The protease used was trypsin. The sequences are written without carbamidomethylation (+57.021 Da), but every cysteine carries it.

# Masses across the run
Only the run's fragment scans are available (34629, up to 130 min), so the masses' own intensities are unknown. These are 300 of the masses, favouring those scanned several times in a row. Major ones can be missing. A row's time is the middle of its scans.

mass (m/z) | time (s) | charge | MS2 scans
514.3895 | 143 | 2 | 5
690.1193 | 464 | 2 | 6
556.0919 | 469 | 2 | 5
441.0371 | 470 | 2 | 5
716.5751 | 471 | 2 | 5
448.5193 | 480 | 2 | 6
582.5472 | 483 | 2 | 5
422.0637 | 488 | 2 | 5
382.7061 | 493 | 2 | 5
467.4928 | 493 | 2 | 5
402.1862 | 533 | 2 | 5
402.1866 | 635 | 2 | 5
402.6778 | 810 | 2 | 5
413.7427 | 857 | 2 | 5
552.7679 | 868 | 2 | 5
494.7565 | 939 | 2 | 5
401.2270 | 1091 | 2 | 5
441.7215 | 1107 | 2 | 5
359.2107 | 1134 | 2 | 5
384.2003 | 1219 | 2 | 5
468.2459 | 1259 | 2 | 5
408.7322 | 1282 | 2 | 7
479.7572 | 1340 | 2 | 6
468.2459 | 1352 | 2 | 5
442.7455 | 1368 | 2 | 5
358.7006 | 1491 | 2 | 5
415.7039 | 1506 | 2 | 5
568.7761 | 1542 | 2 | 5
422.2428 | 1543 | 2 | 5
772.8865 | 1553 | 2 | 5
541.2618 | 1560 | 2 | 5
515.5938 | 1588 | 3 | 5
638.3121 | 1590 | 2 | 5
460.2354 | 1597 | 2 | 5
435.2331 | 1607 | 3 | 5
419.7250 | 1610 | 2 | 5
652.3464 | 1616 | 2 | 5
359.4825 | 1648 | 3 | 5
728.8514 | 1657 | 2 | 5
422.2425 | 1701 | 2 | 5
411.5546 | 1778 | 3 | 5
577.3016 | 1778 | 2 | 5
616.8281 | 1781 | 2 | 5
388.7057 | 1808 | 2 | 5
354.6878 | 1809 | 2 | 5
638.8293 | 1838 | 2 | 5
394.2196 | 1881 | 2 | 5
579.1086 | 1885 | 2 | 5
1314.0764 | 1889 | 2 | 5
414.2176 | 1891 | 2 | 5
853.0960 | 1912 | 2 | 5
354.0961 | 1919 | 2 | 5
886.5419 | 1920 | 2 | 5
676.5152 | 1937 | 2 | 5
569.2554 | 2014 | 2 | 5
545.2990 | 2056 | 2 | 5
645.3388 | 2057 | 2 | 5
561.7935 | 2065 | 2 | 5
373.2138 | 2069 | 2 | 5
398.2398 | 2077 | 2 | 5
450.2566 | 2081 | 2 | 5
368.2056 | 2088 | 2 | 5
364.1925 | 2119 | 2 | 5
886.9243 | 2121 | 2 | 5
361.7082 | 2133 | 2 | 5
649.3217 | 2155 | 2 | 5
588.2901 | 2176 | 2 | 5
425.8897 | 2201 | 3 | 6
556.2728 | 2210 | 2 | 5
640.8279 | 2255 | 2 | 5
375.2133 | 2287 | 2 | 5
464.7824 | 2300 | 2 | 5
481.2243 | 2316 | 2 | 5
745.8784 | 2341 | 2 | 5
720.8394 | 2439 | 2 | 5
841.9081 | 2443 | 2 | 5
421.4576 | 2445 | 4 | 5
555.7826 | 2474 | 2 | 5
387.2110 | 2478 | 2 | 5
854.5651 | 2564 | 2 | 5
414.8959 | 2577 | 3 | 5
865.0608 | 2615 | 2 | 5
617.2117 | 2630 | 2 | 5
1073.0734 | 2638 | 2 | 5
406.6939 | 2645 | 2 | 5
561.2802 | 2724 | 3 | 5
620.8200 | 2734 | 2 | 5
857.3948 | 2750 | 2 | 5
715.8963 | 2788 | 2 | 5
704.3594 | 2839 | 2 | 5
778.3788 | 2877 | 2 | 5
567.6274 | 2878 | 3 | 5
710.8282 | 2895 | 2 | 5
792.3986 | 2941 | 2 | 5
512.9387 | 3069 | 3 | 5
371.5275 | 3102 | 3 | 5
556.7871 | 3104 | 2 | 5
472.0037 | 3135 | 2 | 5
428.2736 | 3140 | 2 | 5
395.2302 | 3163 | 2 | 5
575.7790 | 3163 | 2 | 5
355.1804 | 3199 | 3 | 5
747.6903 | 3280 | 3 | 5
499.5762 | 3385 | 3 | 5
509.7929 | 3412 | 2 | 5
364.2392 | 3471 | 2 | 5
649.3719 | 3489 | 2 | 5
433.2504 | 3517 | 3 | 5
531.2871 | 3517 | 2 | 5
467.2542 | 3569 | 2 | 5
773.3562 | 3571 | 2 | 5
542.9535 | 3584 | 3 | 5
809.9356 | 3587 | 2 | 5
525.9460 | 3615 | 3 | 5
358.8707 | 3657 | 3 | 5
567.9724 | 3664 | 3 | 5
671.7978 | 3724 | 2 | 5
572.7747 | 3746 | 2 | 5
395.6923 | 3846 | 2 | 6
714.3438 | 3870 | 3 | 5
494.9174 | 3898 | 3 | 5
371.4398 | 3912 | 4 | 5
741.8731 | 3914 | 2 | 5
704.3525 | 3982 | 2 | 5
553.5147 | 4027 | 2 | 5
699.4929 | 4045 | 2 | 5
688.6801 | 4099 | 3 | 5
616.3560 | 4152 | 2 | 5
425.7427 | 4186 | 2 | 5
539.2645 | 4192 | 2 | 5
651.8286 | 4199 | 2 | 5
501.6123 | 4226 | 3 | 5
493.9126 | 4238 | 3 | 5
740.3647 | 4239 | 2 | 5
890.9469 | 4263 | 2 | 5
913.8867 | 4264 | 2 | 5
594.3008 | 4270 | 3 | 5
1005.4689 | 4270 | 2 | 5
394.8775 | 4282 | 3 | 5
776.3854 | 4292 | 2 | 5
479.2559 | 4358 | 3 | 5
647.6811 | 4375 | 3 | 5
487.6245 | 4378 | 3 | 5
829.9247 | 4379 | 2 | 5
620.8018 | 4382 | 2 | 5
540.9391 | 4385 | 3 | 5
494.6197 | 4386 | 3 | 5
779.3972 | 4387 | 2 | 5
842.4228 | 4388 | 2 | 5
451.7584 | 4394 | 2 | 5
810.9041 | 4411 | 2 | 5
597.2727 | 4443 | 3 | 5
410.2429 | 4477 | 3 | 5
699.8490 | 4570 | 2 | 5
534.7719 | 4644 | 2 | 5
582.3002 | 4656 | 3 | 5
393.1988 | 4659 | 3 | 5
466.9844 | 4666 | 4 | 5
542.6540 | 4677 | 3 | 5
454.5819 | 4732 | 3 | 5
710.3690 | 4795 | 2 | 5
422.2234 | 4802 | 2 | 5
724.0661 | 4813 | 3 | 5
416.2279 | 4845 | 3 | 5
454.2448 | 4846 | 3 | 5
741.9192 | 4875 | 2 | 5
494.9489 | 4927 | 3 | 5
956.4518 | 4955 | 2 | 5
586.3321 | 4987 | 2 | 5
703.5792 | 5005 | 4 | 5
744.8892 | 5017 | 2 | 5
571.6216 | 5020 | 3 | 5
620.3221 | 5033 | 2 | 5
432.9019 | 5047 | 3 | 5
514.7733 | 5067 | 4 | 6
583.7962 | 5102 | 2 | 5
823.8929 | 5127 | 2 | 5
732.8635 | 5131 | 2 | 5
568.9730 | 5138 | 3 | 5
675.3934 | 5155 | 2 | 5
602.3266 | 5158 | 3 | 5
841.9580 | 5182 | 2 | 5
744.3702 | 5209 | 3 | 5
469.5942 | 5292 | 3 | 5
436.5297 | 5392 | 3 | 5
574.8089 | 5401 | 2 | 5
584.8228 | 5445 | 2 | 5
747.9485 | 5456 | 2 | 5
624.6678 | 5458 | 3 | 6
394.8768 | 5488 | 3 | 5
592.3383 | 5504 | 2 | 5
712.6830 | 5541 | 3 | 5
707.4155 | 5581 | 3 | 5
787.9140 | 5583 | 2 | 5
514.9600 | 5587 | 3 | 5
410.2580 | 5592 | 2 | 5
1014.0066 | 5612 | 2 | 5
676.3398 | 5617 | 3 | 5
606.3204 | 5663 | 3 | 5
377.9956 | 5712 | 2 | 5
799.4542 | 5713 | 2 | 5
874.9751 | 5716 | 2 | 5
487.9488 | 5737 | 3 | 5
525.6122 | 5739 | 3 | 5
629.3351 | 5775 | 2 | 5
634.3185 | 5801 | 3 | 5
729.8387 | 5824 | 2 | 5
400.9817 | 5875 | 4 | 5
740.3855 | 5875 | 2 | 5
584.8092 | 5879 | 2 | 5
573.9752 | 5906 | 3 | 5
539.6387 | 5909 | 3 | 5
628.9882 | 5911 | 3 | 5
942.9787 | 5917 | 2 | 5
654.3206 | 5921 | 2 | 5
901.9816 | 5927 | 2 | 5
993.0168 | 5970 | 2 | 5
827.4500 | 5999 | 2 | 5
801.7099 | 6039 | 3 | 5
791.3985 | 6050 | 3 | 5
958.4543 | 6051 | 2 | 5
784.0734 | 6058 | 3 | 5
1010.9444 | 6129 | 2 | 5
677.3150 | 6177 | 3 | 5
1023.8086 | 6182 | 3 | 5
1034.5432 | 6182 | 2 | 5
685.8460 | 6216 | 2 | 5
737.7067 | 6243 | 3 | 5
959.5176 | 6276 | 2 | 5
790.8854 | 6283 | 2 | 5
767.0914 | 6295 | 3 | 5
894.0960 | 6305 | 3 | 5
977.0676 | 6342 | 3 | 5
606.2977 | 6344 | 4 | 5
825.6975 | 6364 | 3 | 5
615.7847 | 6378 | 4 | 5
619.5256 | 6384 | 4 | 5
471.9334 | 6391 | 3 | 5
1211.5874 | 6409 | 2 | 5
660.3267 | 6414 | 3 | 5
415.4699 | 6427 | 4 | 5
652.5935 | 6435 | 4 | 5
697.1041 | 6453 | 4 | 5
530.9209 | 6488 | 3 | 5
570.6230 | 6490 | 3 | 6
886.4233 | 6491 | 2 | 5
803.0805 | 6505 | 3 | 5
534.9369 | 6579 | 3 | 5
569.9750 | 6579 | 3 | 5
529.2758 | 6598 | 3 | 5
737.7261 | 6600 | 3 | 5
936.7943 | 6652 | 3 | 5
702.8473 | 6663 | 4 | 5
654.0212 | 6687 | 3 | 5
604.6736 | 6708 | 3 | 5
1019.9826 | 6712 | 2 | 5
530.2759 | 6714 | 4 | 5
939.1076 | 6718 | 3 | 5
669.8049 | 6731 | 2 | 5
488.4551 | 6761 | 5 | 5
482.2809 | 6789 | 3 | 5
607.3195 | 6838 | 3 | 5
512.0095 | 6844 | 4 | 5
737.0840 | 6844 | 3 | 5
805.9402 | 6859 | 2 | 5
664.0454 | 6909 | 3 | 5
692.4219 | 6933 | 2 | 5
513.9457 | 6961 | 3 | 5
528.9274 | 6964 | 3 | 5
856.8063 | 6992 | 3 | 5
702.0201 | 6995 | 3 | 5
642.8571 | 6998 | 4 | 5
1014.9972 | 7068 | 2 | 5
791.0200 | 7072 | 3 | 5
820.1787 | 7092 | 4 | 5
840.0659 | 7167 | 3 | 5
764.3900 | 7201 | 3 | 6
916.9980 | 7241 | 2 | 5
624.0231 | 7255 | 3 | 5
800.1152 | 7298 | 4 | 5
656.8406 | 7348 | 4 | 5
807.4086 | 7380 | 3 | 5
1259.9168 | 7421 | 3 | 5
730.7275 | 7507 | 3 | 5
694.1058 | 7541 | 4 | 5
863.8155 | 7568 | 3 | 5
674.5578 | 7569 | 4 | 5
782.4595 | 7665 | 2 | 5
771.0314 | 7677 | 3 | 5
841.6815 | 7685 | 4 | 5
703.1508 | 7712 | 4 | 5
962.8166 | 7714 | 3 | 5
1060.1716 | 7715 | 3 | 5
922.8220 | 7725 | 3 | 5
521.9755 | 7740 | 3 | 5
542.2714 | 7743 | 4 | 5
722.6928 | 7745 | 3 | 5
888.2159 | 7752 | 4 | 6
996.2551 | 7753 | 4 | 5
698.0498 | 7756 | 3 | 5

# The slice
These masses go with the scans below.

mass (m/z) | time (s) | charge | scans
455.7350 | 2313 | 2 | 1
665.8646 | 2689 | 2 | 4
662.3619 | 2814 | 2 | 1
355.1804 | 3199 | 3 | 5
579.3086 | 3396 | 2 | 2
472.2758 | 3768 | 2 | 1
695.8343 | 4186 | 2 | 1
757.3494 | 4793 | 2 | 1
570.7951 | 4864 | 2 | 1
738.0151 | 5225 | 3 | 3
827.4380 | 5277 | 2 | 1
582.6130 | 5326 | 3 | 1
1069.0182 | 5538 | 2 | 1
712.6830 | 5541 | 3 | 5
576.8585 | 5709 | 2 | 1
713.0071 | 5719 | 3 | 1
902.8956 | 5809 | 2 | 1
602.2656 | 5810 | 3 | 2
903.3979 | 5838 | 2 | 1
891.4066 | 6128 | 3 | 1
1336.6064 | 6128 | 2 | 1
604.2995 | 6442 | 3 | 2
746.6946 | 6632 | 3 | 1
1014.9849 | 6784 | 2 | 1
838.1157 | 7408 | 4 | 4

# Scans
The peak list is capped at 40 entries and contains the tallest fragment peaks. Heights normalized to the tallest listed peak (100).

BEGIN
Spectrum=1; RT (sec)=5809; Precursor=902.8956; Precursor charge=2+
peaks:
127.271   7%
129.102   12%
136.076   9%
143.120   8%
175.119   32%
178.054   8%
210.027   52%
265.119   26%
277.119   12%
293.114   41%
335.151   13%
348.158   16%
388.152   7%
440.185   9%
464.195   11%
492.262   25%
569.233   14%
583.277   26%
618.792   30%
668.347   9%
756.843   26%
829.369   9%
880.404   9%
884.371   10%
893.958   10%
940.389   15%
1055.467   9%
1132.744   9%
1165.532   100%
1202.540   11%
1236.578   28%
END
Best match: YEFEAPKFDVDECR 99%
Ions assigned: 136.076: immonium Y; 175.119: y1; 265.119: a2; 277.119: EF internal; 293.114: b2; 335.151: y2; 348.158: FEA internal; 440.185: b3; 464.195: y3; 569.233: b4; 583.277: y9²⁺; 618.792: y10²⁺; 756.843: y12²⁺; 940.389: y7; 1165.532: y9; 1236.578: y10

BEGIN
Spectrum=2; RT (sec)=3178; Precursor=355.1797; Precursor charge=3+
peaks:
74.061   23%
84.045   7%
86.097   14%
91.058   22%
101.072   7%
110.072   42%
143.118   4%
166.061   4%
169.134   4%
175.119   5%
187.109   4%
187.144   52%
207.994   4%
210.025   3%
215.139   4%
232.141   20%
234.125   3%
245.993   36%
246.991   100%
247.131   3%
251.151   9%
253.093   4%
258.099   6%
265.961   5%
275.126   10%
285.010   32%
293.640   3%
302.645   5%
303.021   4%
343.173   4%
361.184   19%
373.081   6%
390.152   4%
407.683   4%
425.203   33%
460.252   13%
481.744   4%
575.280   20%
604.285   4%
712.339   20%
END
Best match: TLHHDVEGR 99%
Ions assigned: 74.061: a1; 84.045: immonium E-H2O; 86.097: immonium L/I; 110.072: immonium H; 175.119: y1; 187.144: a2; 215.139: b2; 232.141: y2; 247.131: HH-CO internal; 251.151: LH internal; 253.093: HD internal; 275.126: HH internal; 293.640: b5-H2O²⁺; 302.645: b5²⁺; 343.173: y3-H2O; 361.184: y3; 390.152: HHD internal; 425.203: y7²⁺; 460.252: y4; 481.744: y8²⁺; 575.280: y5; 604.285: b5; 712.339: y6

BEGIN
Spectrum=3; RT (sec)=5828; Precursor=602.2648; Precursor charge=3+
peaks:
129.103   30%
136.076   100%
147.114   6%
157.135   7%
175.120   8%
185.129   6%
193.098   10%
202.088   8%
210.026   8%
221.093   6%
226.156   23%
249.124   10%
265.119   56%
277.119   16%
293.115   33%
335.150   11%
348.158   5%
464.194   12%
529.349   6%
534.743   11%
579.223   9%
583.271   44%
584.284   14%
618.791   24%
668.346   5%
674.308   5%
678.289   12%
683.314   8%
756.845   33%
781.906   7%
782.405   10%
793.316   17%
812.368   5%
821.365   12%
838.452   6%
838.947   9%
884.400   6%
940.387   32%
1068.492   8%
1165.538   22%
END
Same neutral mass as scan 1, at another charge and at about the same time. Recurring here: that scan's y1, y2, y3, y7, y9, y9²⁺, y10²⁺ and y12²⁺.
Best match: YEFEAPKFDVDECR 99%
Ions assigned: 136.076: immonium Y; 175.120: y1; 226.156: PK internal; 249.124: EF-CO internal; 265.119: a2; 277.119: EF internal; 293.115: b2; 335.150: y2; 348.158: FEA internal; 464.194: y3; 534.743: y8²⁺; 579.223: y4; 583.271: y9²⁺; 618.791: y10²⁺; 674.308: y11-H2O²⁺; 678.289: y5; 683.314: y11²⁺; 756.845: y12²⁺; 793.316: y6; 812.368: y13-H2O²⁺; 821.365: y13²⁺; 940.387: y7; 1068.492: y8; 1165.538: y9

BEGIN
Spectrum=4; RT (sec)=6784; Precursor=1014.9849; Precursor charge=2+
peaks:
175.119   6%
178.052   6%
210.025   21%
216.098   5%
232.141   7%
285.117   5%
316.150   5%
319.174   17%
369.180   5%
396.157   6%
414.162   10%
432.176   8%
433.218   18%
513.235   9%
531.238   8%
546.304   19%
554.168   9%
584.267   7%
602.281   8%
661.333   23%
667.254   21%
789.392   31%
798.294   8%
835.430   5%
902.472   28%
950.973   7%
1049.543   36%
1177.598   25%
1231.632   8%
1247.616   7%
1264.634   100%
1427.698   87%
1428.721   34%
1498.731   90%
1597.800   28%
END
Best match: GASSEVAYSQFLQDLNSGR 99%
Ions assigned: 175.119: y1; 216.098: b3; 232.141: y2; 285.117: b4-H2O; 316.150: SEV internal; 319.174: y3; 414.162: b5-H2O; 432.176: b5; 433.218: y4; 513.235: b6-H2O; 531.238: b6; 546.304: y5; 584.267: b7-H2O; 602.281: b7; 661.333: y6; 789.392: y7; 902.472: y8; 950.973: y17²⁺; 1049.543: y9; 1177.598: y10; 1247.616: y11-NH3; 1264.634: y11; 1427.698: y12; 1498.731: y13; 1597.800: y14

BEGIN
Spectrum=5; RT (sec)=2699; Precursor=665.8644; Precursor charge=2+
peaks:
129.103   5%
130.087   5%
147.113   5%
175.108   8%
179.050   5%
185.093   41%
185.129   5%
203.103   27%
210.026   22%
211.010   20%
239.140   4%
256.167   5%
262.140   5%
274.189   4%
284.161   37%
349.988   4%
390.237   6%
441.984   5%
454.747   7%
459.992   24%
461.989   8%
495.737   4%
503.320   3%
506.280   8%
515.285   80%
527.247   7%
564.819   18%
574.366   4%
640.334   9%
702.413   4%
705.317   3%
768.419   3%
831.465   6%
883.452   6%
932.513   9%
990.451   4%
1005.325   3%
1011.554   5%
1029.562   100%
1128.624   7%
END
Best match: TTVPTEQAIKDK 99%
Ions assigned: 129.103: y1-H2O; 130.087: y1-NH3; 147.113: y1; 175.108: a2; 185.093: b2-H2O; 185.129: AI internal; 203.103: b2; 262.140: y2; 284.161: b3-H2O; 390.237: y3; 503.320: y4; 506.280: y9-H2O²⁺; 515.285: y9²⁺; 527.247: PTEQA internal; 564.819: y10²⁺; 574.366: y5; 640.334: PTEQAI internal; 702.413: y6; 831.465: y7; 932.513: y8; 1011.554: y9-H2O; 1029.562: y9; 1128.624: y10

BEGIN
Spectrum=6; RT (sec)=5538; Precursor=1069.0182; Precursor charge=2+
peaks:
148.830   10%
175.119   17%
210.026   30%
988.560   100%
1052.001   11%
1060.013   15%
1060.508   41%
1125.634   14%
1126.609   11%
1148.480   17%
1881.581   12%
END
Best match: GDFTFNTNNHPVQNIYVR via the M+1 peak 60%
Ions assigned: 175.119: y1; 988.560: y8; 1060.013: p-NH3²⁺; 1060.508: p-NH3²⁺ 13C; 1125.634: y9; 1148.480: b10

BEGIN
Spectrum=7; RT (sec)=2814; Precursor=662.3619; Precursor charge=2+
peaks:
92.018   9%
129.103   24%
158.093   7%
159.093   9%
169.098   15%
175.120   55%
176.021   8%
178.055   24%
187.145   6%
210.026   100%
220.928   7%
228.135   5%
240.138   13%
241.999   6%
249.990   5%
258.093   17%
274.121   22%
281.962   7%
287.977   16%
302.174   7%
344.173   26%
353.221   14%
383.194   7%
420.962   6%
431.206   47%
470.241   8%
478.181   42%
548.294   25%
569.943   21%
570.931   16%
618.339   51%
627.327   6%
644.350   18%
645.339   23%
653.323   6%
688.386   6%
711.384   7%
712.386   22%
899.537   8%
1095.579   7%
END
Best match: unknown

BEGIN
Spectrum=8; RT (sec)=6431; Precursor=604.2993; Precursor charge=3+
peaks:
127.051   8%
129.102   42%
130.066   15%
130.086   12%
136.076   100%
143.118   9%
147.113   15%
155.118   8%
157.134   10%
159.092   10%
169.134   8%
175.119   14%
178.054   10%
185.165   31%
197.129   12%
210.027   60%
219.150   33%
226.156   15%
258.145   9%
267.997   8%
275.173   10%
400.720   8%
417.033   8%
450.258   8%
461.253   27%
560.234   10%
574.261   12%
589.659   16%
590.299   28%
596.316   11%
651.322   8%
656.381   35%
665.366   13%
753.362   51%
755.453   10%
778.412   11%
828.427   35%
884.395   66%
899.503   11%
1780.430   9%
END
Best match: GDPKLPGYVMYEWQK 99%
Ions assigned: 129.102: y1-H2O; 130.086: y1-NH3; 136.076: immonium Y; 147.113: y1; 159.092: immonium W; 226.156: PK internal; 258.145: y2-NH3; 275.173: y2; 461.253: y3; 590.299: y4; 656.381: PKLPGY internal; 665.366: b7; 753.362: y5; 828.427: b8; 884.395: y6

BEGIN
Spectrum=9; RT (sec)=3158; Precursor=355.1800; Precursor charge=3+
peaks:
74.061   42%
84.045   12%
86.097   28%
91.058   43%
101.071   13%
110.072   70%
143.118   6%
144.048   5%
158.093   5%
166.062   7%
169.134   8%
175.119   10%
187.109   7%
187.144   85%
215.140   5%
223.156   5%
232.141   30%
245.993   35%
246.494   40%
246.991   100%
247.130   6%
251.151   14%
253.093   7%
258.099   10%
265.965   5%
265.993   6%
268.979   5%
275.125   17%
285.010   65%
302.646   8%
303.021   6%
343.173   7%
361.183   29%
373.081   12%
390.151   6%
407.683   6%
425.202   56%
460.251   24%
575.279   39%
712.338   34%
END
The same precursor as scan 2 and at about the same time. Shared peaks include scan 2's b5²⁺, y1, y2, y3, y4, y5, y6 and y7²⁺.
Best match: TLHHDVEGR 99%
Ions assigned: 74.061: a1; 84.045: immonium E-H2O; 86.097: immonium L/I; 110.072: immonium H; 158.093: y1-NH3; 175.119: y1; 187.144: a2; 215.140: b2; 223.156: LH-CO internal; 232.141: y2; 247.130: HH-CO internal; 251.151: LH internal; 253.093: HD internal; 275.125: HH internal; 302.646: b5²⁺; 343.173: y3-H2O; 361.183: y3; 390.151: HHD internal; 425.202: y7²⁺; 460.251: y4; 575.279: y5; 712.338: y6

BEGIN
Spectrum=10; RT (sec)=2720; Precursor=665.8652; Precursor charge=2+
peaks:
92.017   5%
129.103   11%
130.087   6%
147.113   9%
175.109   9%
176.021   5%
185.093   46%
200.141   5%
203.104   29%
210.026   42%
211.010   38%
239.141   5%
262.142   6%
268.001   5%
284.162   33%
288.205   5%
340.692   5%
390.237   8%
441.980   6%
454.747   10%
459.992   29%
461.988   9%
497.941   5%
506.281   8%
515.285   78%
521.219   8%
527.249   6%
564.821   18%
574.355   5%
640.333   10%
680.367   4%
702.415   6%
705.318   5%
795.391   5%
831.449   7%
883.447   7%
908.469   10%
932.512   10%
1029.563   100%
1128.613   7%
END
The same precursor as scan 5 and at about the same time. The peaks in common include scan 5's y5, y6, y7, y8, y9, y9²⁺, y10 and y10²⁺.
Best match: TTVPTEQAIKDK 99%
Ions assigned: 129.103: y1-H2O; 130.087: y1-NH3; 147.113: y1; 175.109: a2; 185.093: b2-H2O; 203.104: b2; 262.142: y2; 284.162: b3-H2O; 390.237: y3; 506.281: y9-H2O²⁺; 515.285: y9²⁺; 527.249: PTEQA internal; 564.821: y10²⁺; 574.355: y5; 640.333: PTEQAI internal; 702.415: y6; 831.449: y7; 932.512: y8; 1029.563: y9; 1128.613: y10

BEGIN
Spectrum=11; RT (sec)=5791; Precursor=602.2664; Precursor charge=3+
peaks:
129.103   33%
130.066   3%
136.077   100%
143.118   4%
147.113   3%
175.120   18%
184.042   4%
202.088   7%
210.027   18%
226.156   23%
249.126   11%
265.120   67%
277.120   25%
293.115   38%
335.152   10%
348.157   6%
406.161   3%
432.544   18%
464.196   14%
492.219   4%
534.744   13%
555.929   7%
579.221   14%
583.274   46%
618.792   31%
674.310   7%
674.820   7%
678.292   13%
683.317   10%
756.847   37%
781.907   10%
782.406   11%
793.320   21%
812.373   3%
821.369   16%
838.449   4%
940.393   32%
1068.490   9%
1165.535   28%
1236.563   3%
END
Same neutral mass as scan 1, at another charge and at about the same time. Shared peaks include that scan's y2, y3, y7, y9, y9²⁺, y10, y10²⁺ and y12²⁺.
Best match: YEFEAPKFDVDECR 99%
Ions assigned: 136.077: immonium Y; 175.120: y1; 226.156: PK internal; 249.126: EF-CO internal; 265.120: a2; 277.120: EF internal; 293.115: b2; 335.152: y2; 348.157: FEA internal; 406.161: EFE internal; 464.196: y3; 534.744: y8²⁺; 579.221: y4; 583.274: y9²⁺; 618.792: y10²⁺; 674.310: y11-H2O²⁺; 678.292: y5; 683.317: y11²⁺; 756.847: y12²⁺; 793.320: y6; 812.373: y13-H2O²⁺; 821.369: y13²⁺; 940.393: y7; 1068.490: y8; 1165.535: y9; 1236.563: y10

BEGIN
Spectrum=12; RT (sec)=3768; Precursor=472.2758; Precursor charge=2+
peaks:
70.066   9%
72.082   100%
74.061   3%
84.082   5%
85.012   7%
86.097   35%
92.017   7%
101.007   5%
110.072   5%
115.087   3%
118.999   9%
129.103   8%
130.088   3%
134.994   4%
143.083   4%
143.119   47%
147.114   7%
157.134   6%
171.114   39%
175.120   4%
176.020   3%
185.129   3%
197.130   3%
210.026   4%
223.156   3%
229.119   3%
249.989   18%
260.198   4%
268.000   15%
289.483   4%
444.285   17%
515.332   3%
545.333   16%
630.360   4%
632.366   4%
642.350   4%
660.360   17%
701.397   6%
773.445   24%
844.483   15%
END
Best match: VALDTPSLK 99%
Ions assigned: 70.066: immonium P; 72.082: immonium V; 74.061: immonium T; 84.082: immonium K-NH3; 86.097: immonium L/I; 129.103: y1-H2O; 130.088: y1-NH3; 143.119: a2; 147.114: y1; 157.134: AL-CO internal; 171.114: b2; 185.129: AL internal; 229.119: LD internal; 260.198: y2; 444.285: y4; 545.333: y5; 642.350: y6-H2O; 660.360: y6; 773.445: y7; 844.483: y8

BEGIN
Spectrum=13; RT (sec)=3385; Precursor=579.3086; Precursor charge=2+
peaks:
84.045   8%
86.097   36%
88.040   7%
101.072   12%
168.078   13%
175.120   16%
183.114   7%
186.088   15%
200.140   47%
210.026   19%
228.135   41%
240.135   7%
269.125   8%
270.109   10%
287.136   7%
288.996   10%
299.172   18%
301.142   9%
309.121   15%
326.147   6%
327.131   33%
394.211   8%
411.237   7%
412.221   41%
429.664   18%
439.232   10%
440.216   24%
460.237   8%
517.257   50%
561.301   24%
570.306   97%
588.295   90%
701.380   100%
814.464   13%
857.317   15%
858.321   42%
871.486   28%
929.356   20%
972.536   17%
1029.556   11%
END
Best match: QGTGIIAGGPMR 99%
Ions assigned: 84.045: immonium Q-NH3; 86.097: immonium L/I; 101.072: a1; 168.078: b2-H2O; 175.120: y1; 186.088: b2; 269.125: b3-H2O; 270.109: b3-NH3; 287.136: b3; 299.172: IAGG internal; 326.147: b4-H2O; 327.131: b4-NH3; 439.232: b5-H2O; 440.216: b5-NH3; 460.237: y4; 517.257: y5; 570.306: p-H2O²⁺; 588.295: y6; 701.380: y7; 814.464: y8; 871.486: y9; 972.536: y10; 1029.556: y11

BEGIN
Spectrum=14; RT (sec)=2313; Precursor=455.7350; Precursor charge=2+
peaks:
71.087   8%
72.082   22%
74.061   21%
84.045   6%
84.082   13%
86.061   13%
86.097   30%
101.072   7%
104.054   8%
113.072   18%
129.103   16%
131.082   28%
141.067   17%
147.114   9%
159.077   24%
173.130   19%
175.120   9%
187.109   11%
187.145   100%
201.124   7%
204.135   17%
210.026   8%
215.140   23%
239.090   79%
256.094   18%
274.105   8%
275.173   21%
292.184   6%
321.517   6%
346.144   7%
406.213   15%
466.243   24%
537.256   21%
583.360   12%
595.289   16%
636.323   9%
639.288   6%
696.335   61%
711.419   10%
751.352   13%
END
Best match: TLTEAGYR 99%
Ions assigned: 74.061: a1; 84.045: immonium E-H2O; 86.097: immonium L/I; 175.120: y1; 187.145: a2; 215.140: b2; 466.243: y4; 595.289: y5; 696.335: y6
Likely interfering peptide: GTDVMMAGK (2+, m/z 455.21): 147.114: y1; 159.077: b2; 204.135: y2; 274.105: b3; 275.173: y3; 406.213: y4; 537.256: y5; 636.323: y6; 751.352: y7

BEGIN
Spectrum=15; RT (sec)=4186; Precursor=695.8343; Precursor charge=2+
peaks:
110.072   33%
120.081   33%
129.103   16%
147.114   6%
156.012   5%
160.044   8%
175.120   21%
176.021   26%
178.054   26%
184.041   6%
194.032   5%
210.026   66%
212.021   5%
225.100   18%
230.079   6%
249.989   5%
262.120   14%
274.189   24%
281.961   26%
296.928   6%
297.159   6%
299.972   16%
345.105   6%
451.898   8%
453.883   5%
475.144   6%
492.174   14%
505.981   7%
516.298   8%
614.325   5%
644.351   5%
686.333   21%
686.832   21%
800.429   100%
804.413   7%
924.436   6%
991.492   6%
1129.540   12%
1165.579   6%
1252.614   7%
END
Best match: FNDDVPTAAADVR 90%
Ions assigned: 120.081: immonium F; 175.120: y1; 262.120: b2; 274.189: y2; 345.105: NDD internal; 475.144: b4-NH3; 492.174: b4; 686.832: p-H2O²⁺; 800.429: y8

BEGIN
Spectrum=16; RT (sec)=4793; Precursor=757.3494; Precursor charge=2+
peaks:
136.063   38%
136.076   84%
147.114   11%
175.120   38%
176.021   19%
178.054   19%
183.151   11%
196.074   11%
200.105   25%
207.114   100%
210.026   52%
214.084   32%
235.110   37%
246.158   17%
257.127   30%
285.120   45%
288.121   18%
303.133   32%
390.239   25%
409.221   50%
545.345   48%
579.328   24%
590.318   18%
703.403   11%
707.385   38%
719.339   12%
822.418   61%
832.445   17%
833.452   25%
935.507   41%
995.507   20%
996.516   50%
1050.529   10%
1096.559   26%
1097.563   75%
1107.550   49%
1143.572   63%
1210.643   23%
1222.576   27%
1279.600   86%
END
Best match: AYGDGDLDQAVYAR 99%
Ions assigned: 136.076: immonium Y; 175.120: y1; 200.105: QA internal; 207.114: a2; 235.110: b2; 246.158: y2; 409.221: y3; 579.328: y5; 707.385: y6; 822.418: y7; 935.507: y8; 1050.529: y9; 1107.550: y10; 1222.576: y11; 1279.600: y12
Likely interfering peptide: GSSALTYELAETAAK (2+, m/z 756.38): 147.114: y1; 303.133: b4; 390.239: y4; 590.318: y6; 703.403: y7; 832.445: y8; 995.507: y9; 1096.559: y10

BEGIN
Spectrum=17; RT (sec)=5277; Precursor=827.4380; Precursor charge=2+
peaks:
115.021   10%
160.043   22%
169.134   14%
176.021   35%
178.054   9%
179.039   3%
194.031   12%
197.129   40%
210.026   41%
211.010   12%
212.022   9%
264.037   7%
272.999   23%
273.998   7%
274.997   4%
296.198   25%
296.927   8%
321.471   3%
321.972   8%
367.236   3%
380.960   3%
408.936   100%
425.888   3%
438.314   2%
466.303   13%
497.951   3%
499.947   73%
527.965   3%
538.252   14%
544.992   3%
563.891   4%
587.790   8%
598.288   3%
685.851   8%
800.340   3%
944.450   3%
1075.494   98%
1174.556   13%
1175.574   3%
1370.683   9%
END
Best match: LGIPVVPGSEGAVSDEK 40%
Ions assigned: 296.198: PVV internal; 367.236: GIPV internal; 538.252: y11²⁺; 587.790: y12²⁺; 685.851: y14²⁺; 1075.494: y11; 1174.556: y12; 1370.683: y14

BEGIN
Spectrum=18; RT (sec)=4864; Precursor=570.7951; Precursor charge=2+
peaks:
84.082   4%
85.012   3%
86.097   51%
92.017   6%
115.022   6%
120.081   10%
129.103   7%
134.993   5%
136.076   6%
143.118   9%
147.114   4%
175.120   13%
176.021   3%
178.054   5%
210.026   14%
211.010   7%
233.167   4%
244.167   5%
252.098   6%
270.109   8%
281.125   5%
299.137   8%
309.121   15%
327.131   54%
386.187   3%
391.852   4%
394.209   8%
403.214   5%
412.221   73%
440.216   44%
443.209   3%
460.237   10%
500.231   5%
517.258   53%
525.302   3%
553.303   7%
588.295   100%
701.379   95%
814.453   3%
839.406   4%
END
Against scan 13, the neutral mass is about 17.03 Da lighter. Recurring here: scan 13's y1, y4, y5, y6 and y7. Shifted by that mass: scan 13's b3 to 270.109.
Best match: [Gln->pyro-Glu]-QGTGIIAGGPMR 99%
Ions assigned: 86.097: immonium L/I; 175.120: y1; 252.098: b3-H2O; 270.109: b3; 299.137: a4; 309.121: b4-H2O; 327.131: b4; 386.187: y3-NH3; 403.214: y3; 412.221: a5; 440.216: b5; 443.209: y4-NH3; 460.237: y4; 500.231: y5-NH3; 517.258: y5; 525.302: a6; 553.303: b6; 588.295: y6; 701.379: y7

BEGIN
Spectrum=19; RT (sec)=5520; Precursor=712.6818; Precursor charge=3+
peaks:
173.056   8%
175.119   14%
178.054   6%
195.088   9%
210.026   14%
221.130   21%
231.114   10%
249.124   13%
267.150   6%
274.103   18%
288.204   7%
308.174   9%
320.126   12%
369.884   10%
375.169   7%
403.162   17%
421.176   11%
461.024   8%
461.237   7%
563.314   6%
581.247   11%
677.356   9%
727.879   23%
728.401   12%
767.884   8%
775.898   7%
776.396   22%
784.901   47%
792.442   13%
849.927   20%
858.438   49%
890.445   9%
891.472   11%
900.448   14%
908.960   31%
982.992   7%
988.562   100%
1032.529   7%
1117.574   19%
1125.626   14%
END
Best match: GDFTFNTNNHPVQNIYVR 99%
Ions assigned: 173.056: b2; 175.119: y1; 221.130: FT-CO internal; 231.114: FT-H2O internal; 249.124: FT internal; 320.126: b3; 403.162: b4-H2O; 421.176: b4; 563.314: y9²⁺; 677.356: y11²⁺; 727.879: y12²⁺; 775.898: y13-H2O²⁺; 776.396: y13-NH3²⁺; 784.901: y13²⁺; 792.442: y6; 849.927: y14-NH3²⁺; 858.438: y14²⁺; 900.448: y15-NH3²⁺; 908.960: y15²⁺; 988.562: y8; 1125.626: y9

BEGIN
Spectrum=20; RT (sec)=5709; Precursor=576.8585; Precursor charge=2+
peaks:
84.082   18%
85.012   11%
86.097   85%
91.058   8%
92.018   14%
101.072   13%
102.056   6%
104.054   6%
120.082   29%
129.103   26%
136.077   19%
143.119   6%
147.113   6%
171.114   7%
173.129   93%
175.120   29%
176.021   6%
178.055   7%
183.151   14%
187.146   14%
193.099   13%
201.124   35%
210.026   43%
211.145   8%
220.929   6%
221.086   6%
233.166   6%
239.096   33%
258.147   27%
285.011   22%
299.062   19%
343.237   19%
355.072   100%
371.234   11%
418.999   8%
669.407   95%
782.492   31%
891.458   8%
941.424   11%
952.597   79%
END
Best match: TVGLLPNVLAR 99%
Ions assigned: 86.097: immonium L/I; 143.119: GL-CO internal; 171.114: GL internal; 173.129: a2; 175.120: y1; 183.151: LP-CO internal; 201.124: b2; 211.145: LP internal; 258.147: b3; 343.237: a4; 371.234: b4; 669.407: y6; 782.492: y7; 952.597: y9

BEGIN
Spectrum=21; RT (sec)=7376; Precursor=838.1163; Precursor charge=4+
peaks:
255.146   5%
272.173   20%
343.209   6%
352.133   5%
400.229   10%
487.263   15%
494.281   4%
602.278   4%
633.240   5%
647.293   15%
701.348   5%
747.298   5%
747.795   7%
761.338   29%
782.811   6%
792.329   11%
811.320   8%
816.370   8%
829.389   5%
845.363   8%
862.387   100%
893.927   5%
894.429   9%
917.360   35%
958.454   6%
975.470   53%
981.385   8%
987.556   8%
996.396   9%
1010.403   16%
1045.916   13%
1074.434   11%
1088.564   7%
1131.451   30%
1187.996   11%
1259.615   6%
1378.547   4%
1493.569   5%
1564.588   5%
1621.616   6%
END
Best match: no confident match

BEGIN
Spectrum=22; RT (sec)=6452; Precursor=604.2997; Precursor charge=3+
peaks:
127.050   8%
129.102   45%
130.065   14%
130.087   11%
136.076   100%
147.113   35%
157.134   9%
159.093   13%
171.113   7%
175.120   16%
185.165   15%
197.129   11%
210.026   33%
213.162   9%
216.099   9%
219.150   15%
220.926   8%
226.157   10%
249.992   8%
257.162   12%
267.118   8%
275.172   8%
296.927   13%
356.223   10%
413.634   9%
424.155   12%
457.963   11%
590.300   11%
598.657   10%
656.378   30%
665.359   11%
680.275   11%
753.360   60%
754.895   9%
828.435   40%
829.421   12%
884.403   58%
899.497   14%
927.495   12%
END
The same precursor as scan 8 and at about the same time. Recurring here: that scan's b7, b8, y1, y2, y4, y5 and y6.
Best match: GDPKLPGYVMYEWQK 99%
Ions assigned: 129.102: y1-H2O; 130.087: y1-NH3; 136.076: immonium Y; 147.113: y1; 159.093: immonium W; 226.157: PK internal; 257.162: y2-H2O; 275.172: y2; 424.155: MYE internal; 590.300: y4; 656.378: PKLPGY internal; 665.359: b7; 753.360: y5; 828.435: b8; 884.403: y6; 899.497: a9; 927.495: b9

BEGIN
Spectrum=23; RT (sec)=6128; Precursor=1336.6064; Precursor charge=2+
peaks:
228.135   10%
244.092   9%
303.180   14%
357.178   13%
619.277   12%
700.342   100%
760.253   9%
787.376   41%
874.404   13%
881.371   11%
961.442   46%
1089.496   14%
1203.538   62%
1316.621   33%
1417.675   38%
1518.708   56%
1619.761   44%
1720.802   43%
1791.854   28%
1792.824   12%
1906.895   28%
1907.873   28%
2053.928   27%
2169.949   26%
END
Best match: INEFDFDATTTTLNQSSSPGNEQR 99%
Ions assigned: 228.135: b2; 244.092: NE internal; 303.180: y2; 357.178: b3; 619.277: b5; 700.342: y6; 787.376: y7; 874.404: y8; 881.371: b7; 961.442: y9; 1089.496: y10; 1203.538: y11; 1316.621: y12; 1417.675: y13; 1518.708: y14; 1619.761: y15; 1720.802: y16; 1791.854: y17; 1906.895: y18; 2053.928: y19

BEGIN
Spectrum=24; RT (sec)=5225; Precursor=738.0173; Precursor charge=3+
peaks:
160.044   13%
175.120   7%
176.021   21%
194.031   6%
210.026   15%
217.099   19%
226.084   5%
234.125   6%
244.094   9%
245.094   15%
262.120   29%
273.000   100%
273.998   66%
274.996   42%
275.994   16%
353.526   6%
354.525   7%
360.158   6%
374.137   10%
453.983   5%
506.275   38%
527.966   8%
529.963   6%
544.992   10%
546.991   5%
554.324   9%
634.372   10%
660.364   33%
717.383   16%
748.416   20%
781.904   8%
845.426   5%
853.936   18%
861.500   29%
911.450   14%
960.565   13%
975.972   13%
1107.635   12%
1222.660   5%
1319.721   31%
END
Best match: FNEDGSENPDFVLNKPAYR 99%
Ions assigned: 175.120: y1; 226.084: NE-H2O internal; 234.125: a2; 244.094: NE internal; 245.094: b2-NH3; 262.120: b2; 360.158: PDF internal; 374.137: b3-NH3; 506.275: y4; 554.324: y9²⁺; 634.372: y5; 660.364: y11²⁺; 717.383: y12²⁺; 748.416: y6; 781.904: y13²⁺; 845.426: y15-NH3²⁺; 853.936: y15²⁺; 861.500: y7; 911.450: y16²⁺; 960.565: y8; 975.972: y17²⁺; 1107.635: y9; 1222.660: y10; 1319.721: y11

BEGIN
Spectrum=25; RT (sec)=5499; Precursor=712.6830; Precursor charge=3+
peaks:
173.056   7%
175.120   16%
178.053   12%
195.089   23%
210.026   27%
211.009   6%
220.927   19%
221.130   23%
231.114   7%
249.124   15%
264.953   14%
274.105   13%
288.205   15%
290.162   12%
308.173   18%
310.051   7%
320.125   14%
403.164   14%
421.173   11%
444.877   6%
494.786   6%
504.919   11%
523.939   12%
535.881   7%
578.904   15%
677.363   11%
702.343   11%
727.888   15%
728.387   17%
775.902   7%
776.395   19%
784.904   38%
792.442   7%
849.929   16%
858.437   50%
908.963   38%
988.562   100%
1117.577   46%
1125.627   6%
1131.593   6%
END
Same precursor as scan 19 and at about the same time. The peaks in common include scan 19's y6, y8, y9, y11²⁺, y12²⁺, y13²⁺, y14²⁺ and y15²⁺.
Best match: GDFTFNTNNHPVQNIYVR 99%
Ions assigned: 173.056: b2; 175.120: y1; 221.130: FT-CO internal; 231.114: FT-H2O internal; 249.124: FT internal; 320.125: b3; 403.164: b4-H2O; 421.173: b4; 494.786: y8²⁺; 677.363: y11²⁺; 727.888: y12²⁺; 728.387: y12²⁺ 13C; 775.902: y13-H2O²⁺; 776.395: y13-NH3²⁺; 784.904: y13²⁺; 792.442: y6; 849.929: y14-NH3²⁺; 858.437: y14²⁺; 908.963: y15²⁺; 988.562: y8; 1125.627: y9

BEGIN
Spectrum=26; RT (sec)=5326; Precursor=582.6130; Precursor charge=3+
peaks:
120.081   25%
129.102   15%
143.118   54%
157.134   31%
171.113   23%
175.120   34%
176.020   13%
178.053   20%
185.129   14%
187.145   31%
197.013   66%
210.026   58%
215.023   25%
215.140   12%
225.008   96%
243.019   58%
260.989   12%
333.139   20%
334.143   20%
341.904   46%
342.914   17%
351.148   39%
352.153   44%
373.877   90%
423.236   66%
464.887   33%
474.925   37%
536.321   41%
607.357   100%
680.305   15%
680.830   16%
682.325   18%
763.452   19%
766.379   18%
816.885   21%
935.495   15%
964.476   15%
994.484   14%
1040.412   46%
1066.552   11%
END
Best match: LANDHEMGN[Deamidated]GVAIFTR 95%
Ions assigned: 120.081: immonium F; 157.134: a2; 175.120: y1; 185.129: b2; 423.236: y3; 536.321: y4; 607.357: y5; 680.305: b6; 763.452: y7; 816.885: y15²⁺; 935.495: y9; 1040.412: b10; 1066.552: y10

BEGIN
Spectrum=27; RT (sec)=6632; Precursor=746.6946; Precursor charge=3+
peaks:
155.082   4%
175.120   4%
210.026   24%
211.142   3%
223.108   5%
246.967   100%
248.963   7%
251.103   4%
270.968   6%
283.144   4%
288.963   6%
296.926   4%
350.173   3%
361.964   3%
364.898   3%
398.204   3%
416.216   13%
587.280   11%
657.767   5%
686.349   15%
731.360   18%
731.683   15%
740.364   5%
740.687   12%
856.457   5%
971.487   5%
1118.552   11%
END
Best match: QSKDEIFNSAFDGIVGNPDGK 90%
Ions assigned: 398.204: y4-H2O; 416.216: y4; 587.280: y6; 686.349: y7; 740.687: p-H2O³⁺; 856.457: y9; 971.487: y10; 1118.552: y11

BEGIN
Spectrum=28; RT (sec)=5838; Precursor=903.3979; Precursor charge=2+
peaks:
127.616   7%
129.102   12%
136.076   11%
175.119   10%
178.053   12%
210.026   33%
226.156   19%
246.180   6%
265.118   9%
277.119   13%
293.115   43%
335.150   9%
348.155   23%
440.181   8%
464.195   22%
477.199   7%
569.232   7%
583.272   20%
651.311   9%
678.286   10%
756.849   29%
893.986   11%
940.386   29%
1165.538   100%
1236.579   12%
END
Best match: YEFEAPKFDVDECR via the M+1 peak 99%
Ions assigned: 136.076: immonium Y; 175.119: y1; 226.156: PK internal; 265.118: a2; 277.119: EF internal; 293.115: b2; 335.150: y2; 348.155: FEA internal; 440.181: b3; 464.195: y3; 477.199: EFEA internal; 569.232: b4; 583.272: y9²⁺; 678.286: y5; 756.849: y12²⁺; 940.386: y7; 1165.538: y9; 1236.579: y10

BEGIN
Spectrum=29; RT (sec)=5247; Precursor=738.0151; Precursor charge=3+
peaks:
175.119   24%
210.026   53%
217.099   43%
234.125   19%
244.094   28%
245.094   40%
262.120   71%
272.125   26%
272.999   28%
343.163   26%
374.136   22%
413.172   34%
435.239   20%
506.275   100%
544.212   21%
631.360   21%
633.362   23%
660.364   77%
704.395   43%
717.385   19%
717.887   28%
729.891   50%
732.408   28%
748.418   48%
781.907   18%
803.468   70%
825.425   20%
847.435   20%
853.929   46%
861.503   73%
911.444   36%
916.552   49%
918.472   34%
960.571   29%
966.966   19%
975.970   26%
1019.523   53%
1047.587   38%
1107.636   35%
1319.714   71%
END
The same precursor as scan 24 and at about the same time. Recurring here: that scan's y9, y11, y11²⁺, y12²⁺, y13²⁺, y15²⁺, y16²⁺ and y17²⁺.
Best match: FNEDGSENPDFVLNKPAYR 99%
Ions assigned: 175.119: y1; 234.125: a2; 244.094: NE internal; 245.094: b2-NH3; 262.120: b2; 374.136: b3-NH3; 506.275: y4; 660.364: y11²⁺; 717.385: y12²⁺; 717.887: y12²⁺ 13C; 748.418: y6; 781.907: y13²⁺; 825.425: y14²⁺; 853.929: y15²⁺; 861.503: y7; 911.444: y16²⁺; 960.571: y8; 966.966: y17-H2O²⁺; 975.970: y17²⁺; 1107.636: y9; 1319.714: y11
Likely interfering peptide: QSDVMIVAGTLTNK (2+, m/z 738.89): 633.362: y6; 704.395: y7; 803.468: y8; 916.552: y9; 1047.587: y10

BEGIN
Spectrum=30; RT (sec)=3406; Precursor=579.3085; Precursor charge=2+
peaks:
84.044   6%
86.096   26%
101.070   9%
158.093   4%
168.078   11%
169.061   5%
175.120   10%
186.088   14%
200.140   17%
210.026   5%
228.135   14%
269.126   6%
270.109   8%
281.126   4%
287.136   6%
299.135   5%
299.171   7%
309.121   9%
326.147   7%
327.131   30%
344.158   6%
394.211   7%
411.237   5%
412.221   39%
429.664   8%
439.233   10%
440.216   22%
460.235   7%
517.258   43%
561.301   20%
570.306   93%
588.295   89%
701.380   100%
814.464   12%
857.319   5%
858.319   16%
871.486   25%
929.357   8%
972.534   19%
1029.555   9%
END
The same precursor as scan 13 and at about the same time. The peaks in common include that scan's y4, y5, y6, y7, y8, y9, y10 and y11.
Best match: QGTGIIAGGPMR 99%
Ions assigned: 84.044: immonium Q-NH3; 86.096: immonium L/I; 101.070: a1; 158.093: a2; 168.078: b2-H2O; 169.061: b2-NH3; 175.120: y1; 186.088: b2; 269.126: b3-H2O; 270.109: b3-NH3; 287.136: b3; 299.171: IAGG internal; 326.147: b4-H2O; 327.131: b4-NH3; 344.158: b4; 439.233: b5-H2O; 440.216: b5-NH3; 460.235: y4; 517.258: y5; 570.306: p-H2O²⁺; 588.295: y6; 701.380: y7; 814.464: y8; 871.486: y9; 972.534: y10; 1029.555: y11

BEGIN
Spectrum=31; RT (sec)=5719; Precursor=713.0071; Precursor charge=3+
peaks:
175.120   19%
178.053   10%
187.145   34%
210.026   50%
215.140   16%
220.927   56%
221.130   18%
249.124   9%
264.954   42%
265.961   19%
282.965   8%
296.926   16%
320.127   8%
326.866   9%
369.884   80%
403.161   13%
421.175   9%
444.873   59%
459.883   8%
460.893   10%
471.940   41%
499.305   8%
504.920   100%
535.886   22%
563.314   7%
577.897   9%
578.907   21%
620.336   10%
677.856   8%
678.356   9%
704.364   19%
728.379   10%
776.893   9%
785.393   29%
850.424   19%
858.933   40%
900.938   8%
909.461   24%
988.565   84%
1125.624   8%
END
Relative to scan 25, this peptide measures about 0.97 Da heavier. Recurring here: scan 25's b3, b4, y1, y8 and y9. Shifted by that mass, divided by the ion's charge: scan 25's y11²⁺ to 677.856, y12²⁺ to 728.379, y13²⁺ to 785.393, y14²⁺ to 858.933, y15²⁺ to 909.461.
Best match: GDFTFNTN[Deamidated]NHPVQNIYVR 80%; GDFTFNTNN[Deamidated]HPVQNIYVR 15%
The peaks do not settle the modification site.
Ions assigned for the leading candidate: 175.120: y1; 320.127: b3; 403.161: b4-H2O; 421.175: b4; 563.314: y9²⁺; 620.336: y10²⁺; 677.856: y11²⁺; 678.356: y11²⁺ 13C; 728.379: y12²⁺; 776.893: y13-NH3²⁺; 785.393: y13²⁺; 850.424: y14-NH3²⁺; 858.933: y14²⁺; 900.938: y15-NH3²⁺; 909.461: y15²⁺; 988.565: y8; 1125.624: y9

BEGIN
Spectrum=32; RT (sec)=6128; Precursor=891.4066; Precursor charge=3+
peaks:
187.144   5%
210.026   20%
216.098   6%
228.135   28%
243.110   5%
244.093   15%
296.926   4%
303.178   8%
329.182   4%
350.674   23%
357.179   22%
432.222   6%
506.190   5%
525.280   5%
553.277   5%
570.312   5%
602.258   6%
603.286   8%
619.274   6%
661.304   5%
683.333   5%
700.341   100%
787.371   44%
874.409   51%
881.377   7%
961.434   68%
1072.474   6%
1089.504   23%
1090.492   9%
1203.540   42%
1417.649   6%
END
Same neutral mass as scan 23, in a different charge state and at about the same time. Recurring here: that scan's b7, y2, y6, y7, y8, y9, y10 and y11.
Best match: INEFDFDATTTTLNQSSSPGNEQR 99%
Ions assigned: 216.098: QS internal; 228.135: b2; 243.110: NQ internal; 244.093: NE internal; 303.178: y2; 329.182: a3; 350.674: y6²⁺; 357.179: b3; 432.222: y3; 506.190: NEFD internal; 603.286: y5; 619.274: b5; 700.341: y6; 787.371: y7; 874.409: y8; 881.377: b7; 961.434: y9; 1072.474: y10-NH3; 1089.504: y10; 1203.540: y11

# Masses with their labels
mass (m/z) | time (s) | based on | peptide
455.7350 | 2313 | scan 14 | TLTEAGYR
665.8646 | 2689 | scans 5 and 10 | TTVPTEQAIKDK
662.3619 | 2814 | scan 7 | unassigned
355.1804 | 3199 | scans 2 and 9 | TLHHDVEGR
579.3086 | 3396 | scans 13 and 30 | QGTGIIAGGPMR
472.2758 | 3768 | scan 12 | VALDTPSLK
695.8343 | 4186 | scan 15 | FNDDVPTAAADVR
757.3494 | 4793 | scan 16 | AYGDGDLDQAVYAR
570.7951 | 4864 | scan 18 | [Gln->pyro-Glu]-QGTGIIAGGPMR
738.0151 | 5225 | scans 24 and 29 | FNEDGSENPDFVLNKPAYR
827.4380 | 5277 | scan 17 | LGIPVVPGSEGAVSDEK (only a guess)
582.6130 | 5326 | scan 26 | LANDHEMGN[Deamidated]GVAIFTR
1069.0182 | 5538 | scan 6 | GDFTFNTNNHPVQNIYVR via the M+1 peak (uncertain)
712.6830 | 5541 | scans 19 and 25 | GDFTFNTNNHPVQNIYVR
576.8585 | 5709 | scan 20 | TVGLLPNVLAR
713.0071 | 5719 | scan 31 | GDFTFNTN[Deamidated]NHPVQNIYVR (site uncertain)
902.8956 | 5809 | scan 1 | YEFEAPKFDVDECR
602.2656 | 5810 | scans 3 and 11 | YEFEAPKFDVDECR
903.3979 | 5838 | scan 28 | YEFEAPKFDVDECR via the M+1 peak
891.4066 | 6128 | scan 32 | INEFDFDATTTTLNQSSSPGNEQR
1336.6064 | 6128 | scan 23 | INEFDFDATTTTLNQSSSPGNEQR
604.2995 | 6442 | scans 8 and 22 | GDPKLPGYVMYEWQK
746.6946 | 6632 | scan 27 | QSKDEIFNSAFDGIVGNPDGK
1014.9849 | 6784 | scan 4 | GASSEVAYSQFLQDLNSGR
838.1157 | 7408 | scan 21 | unassigned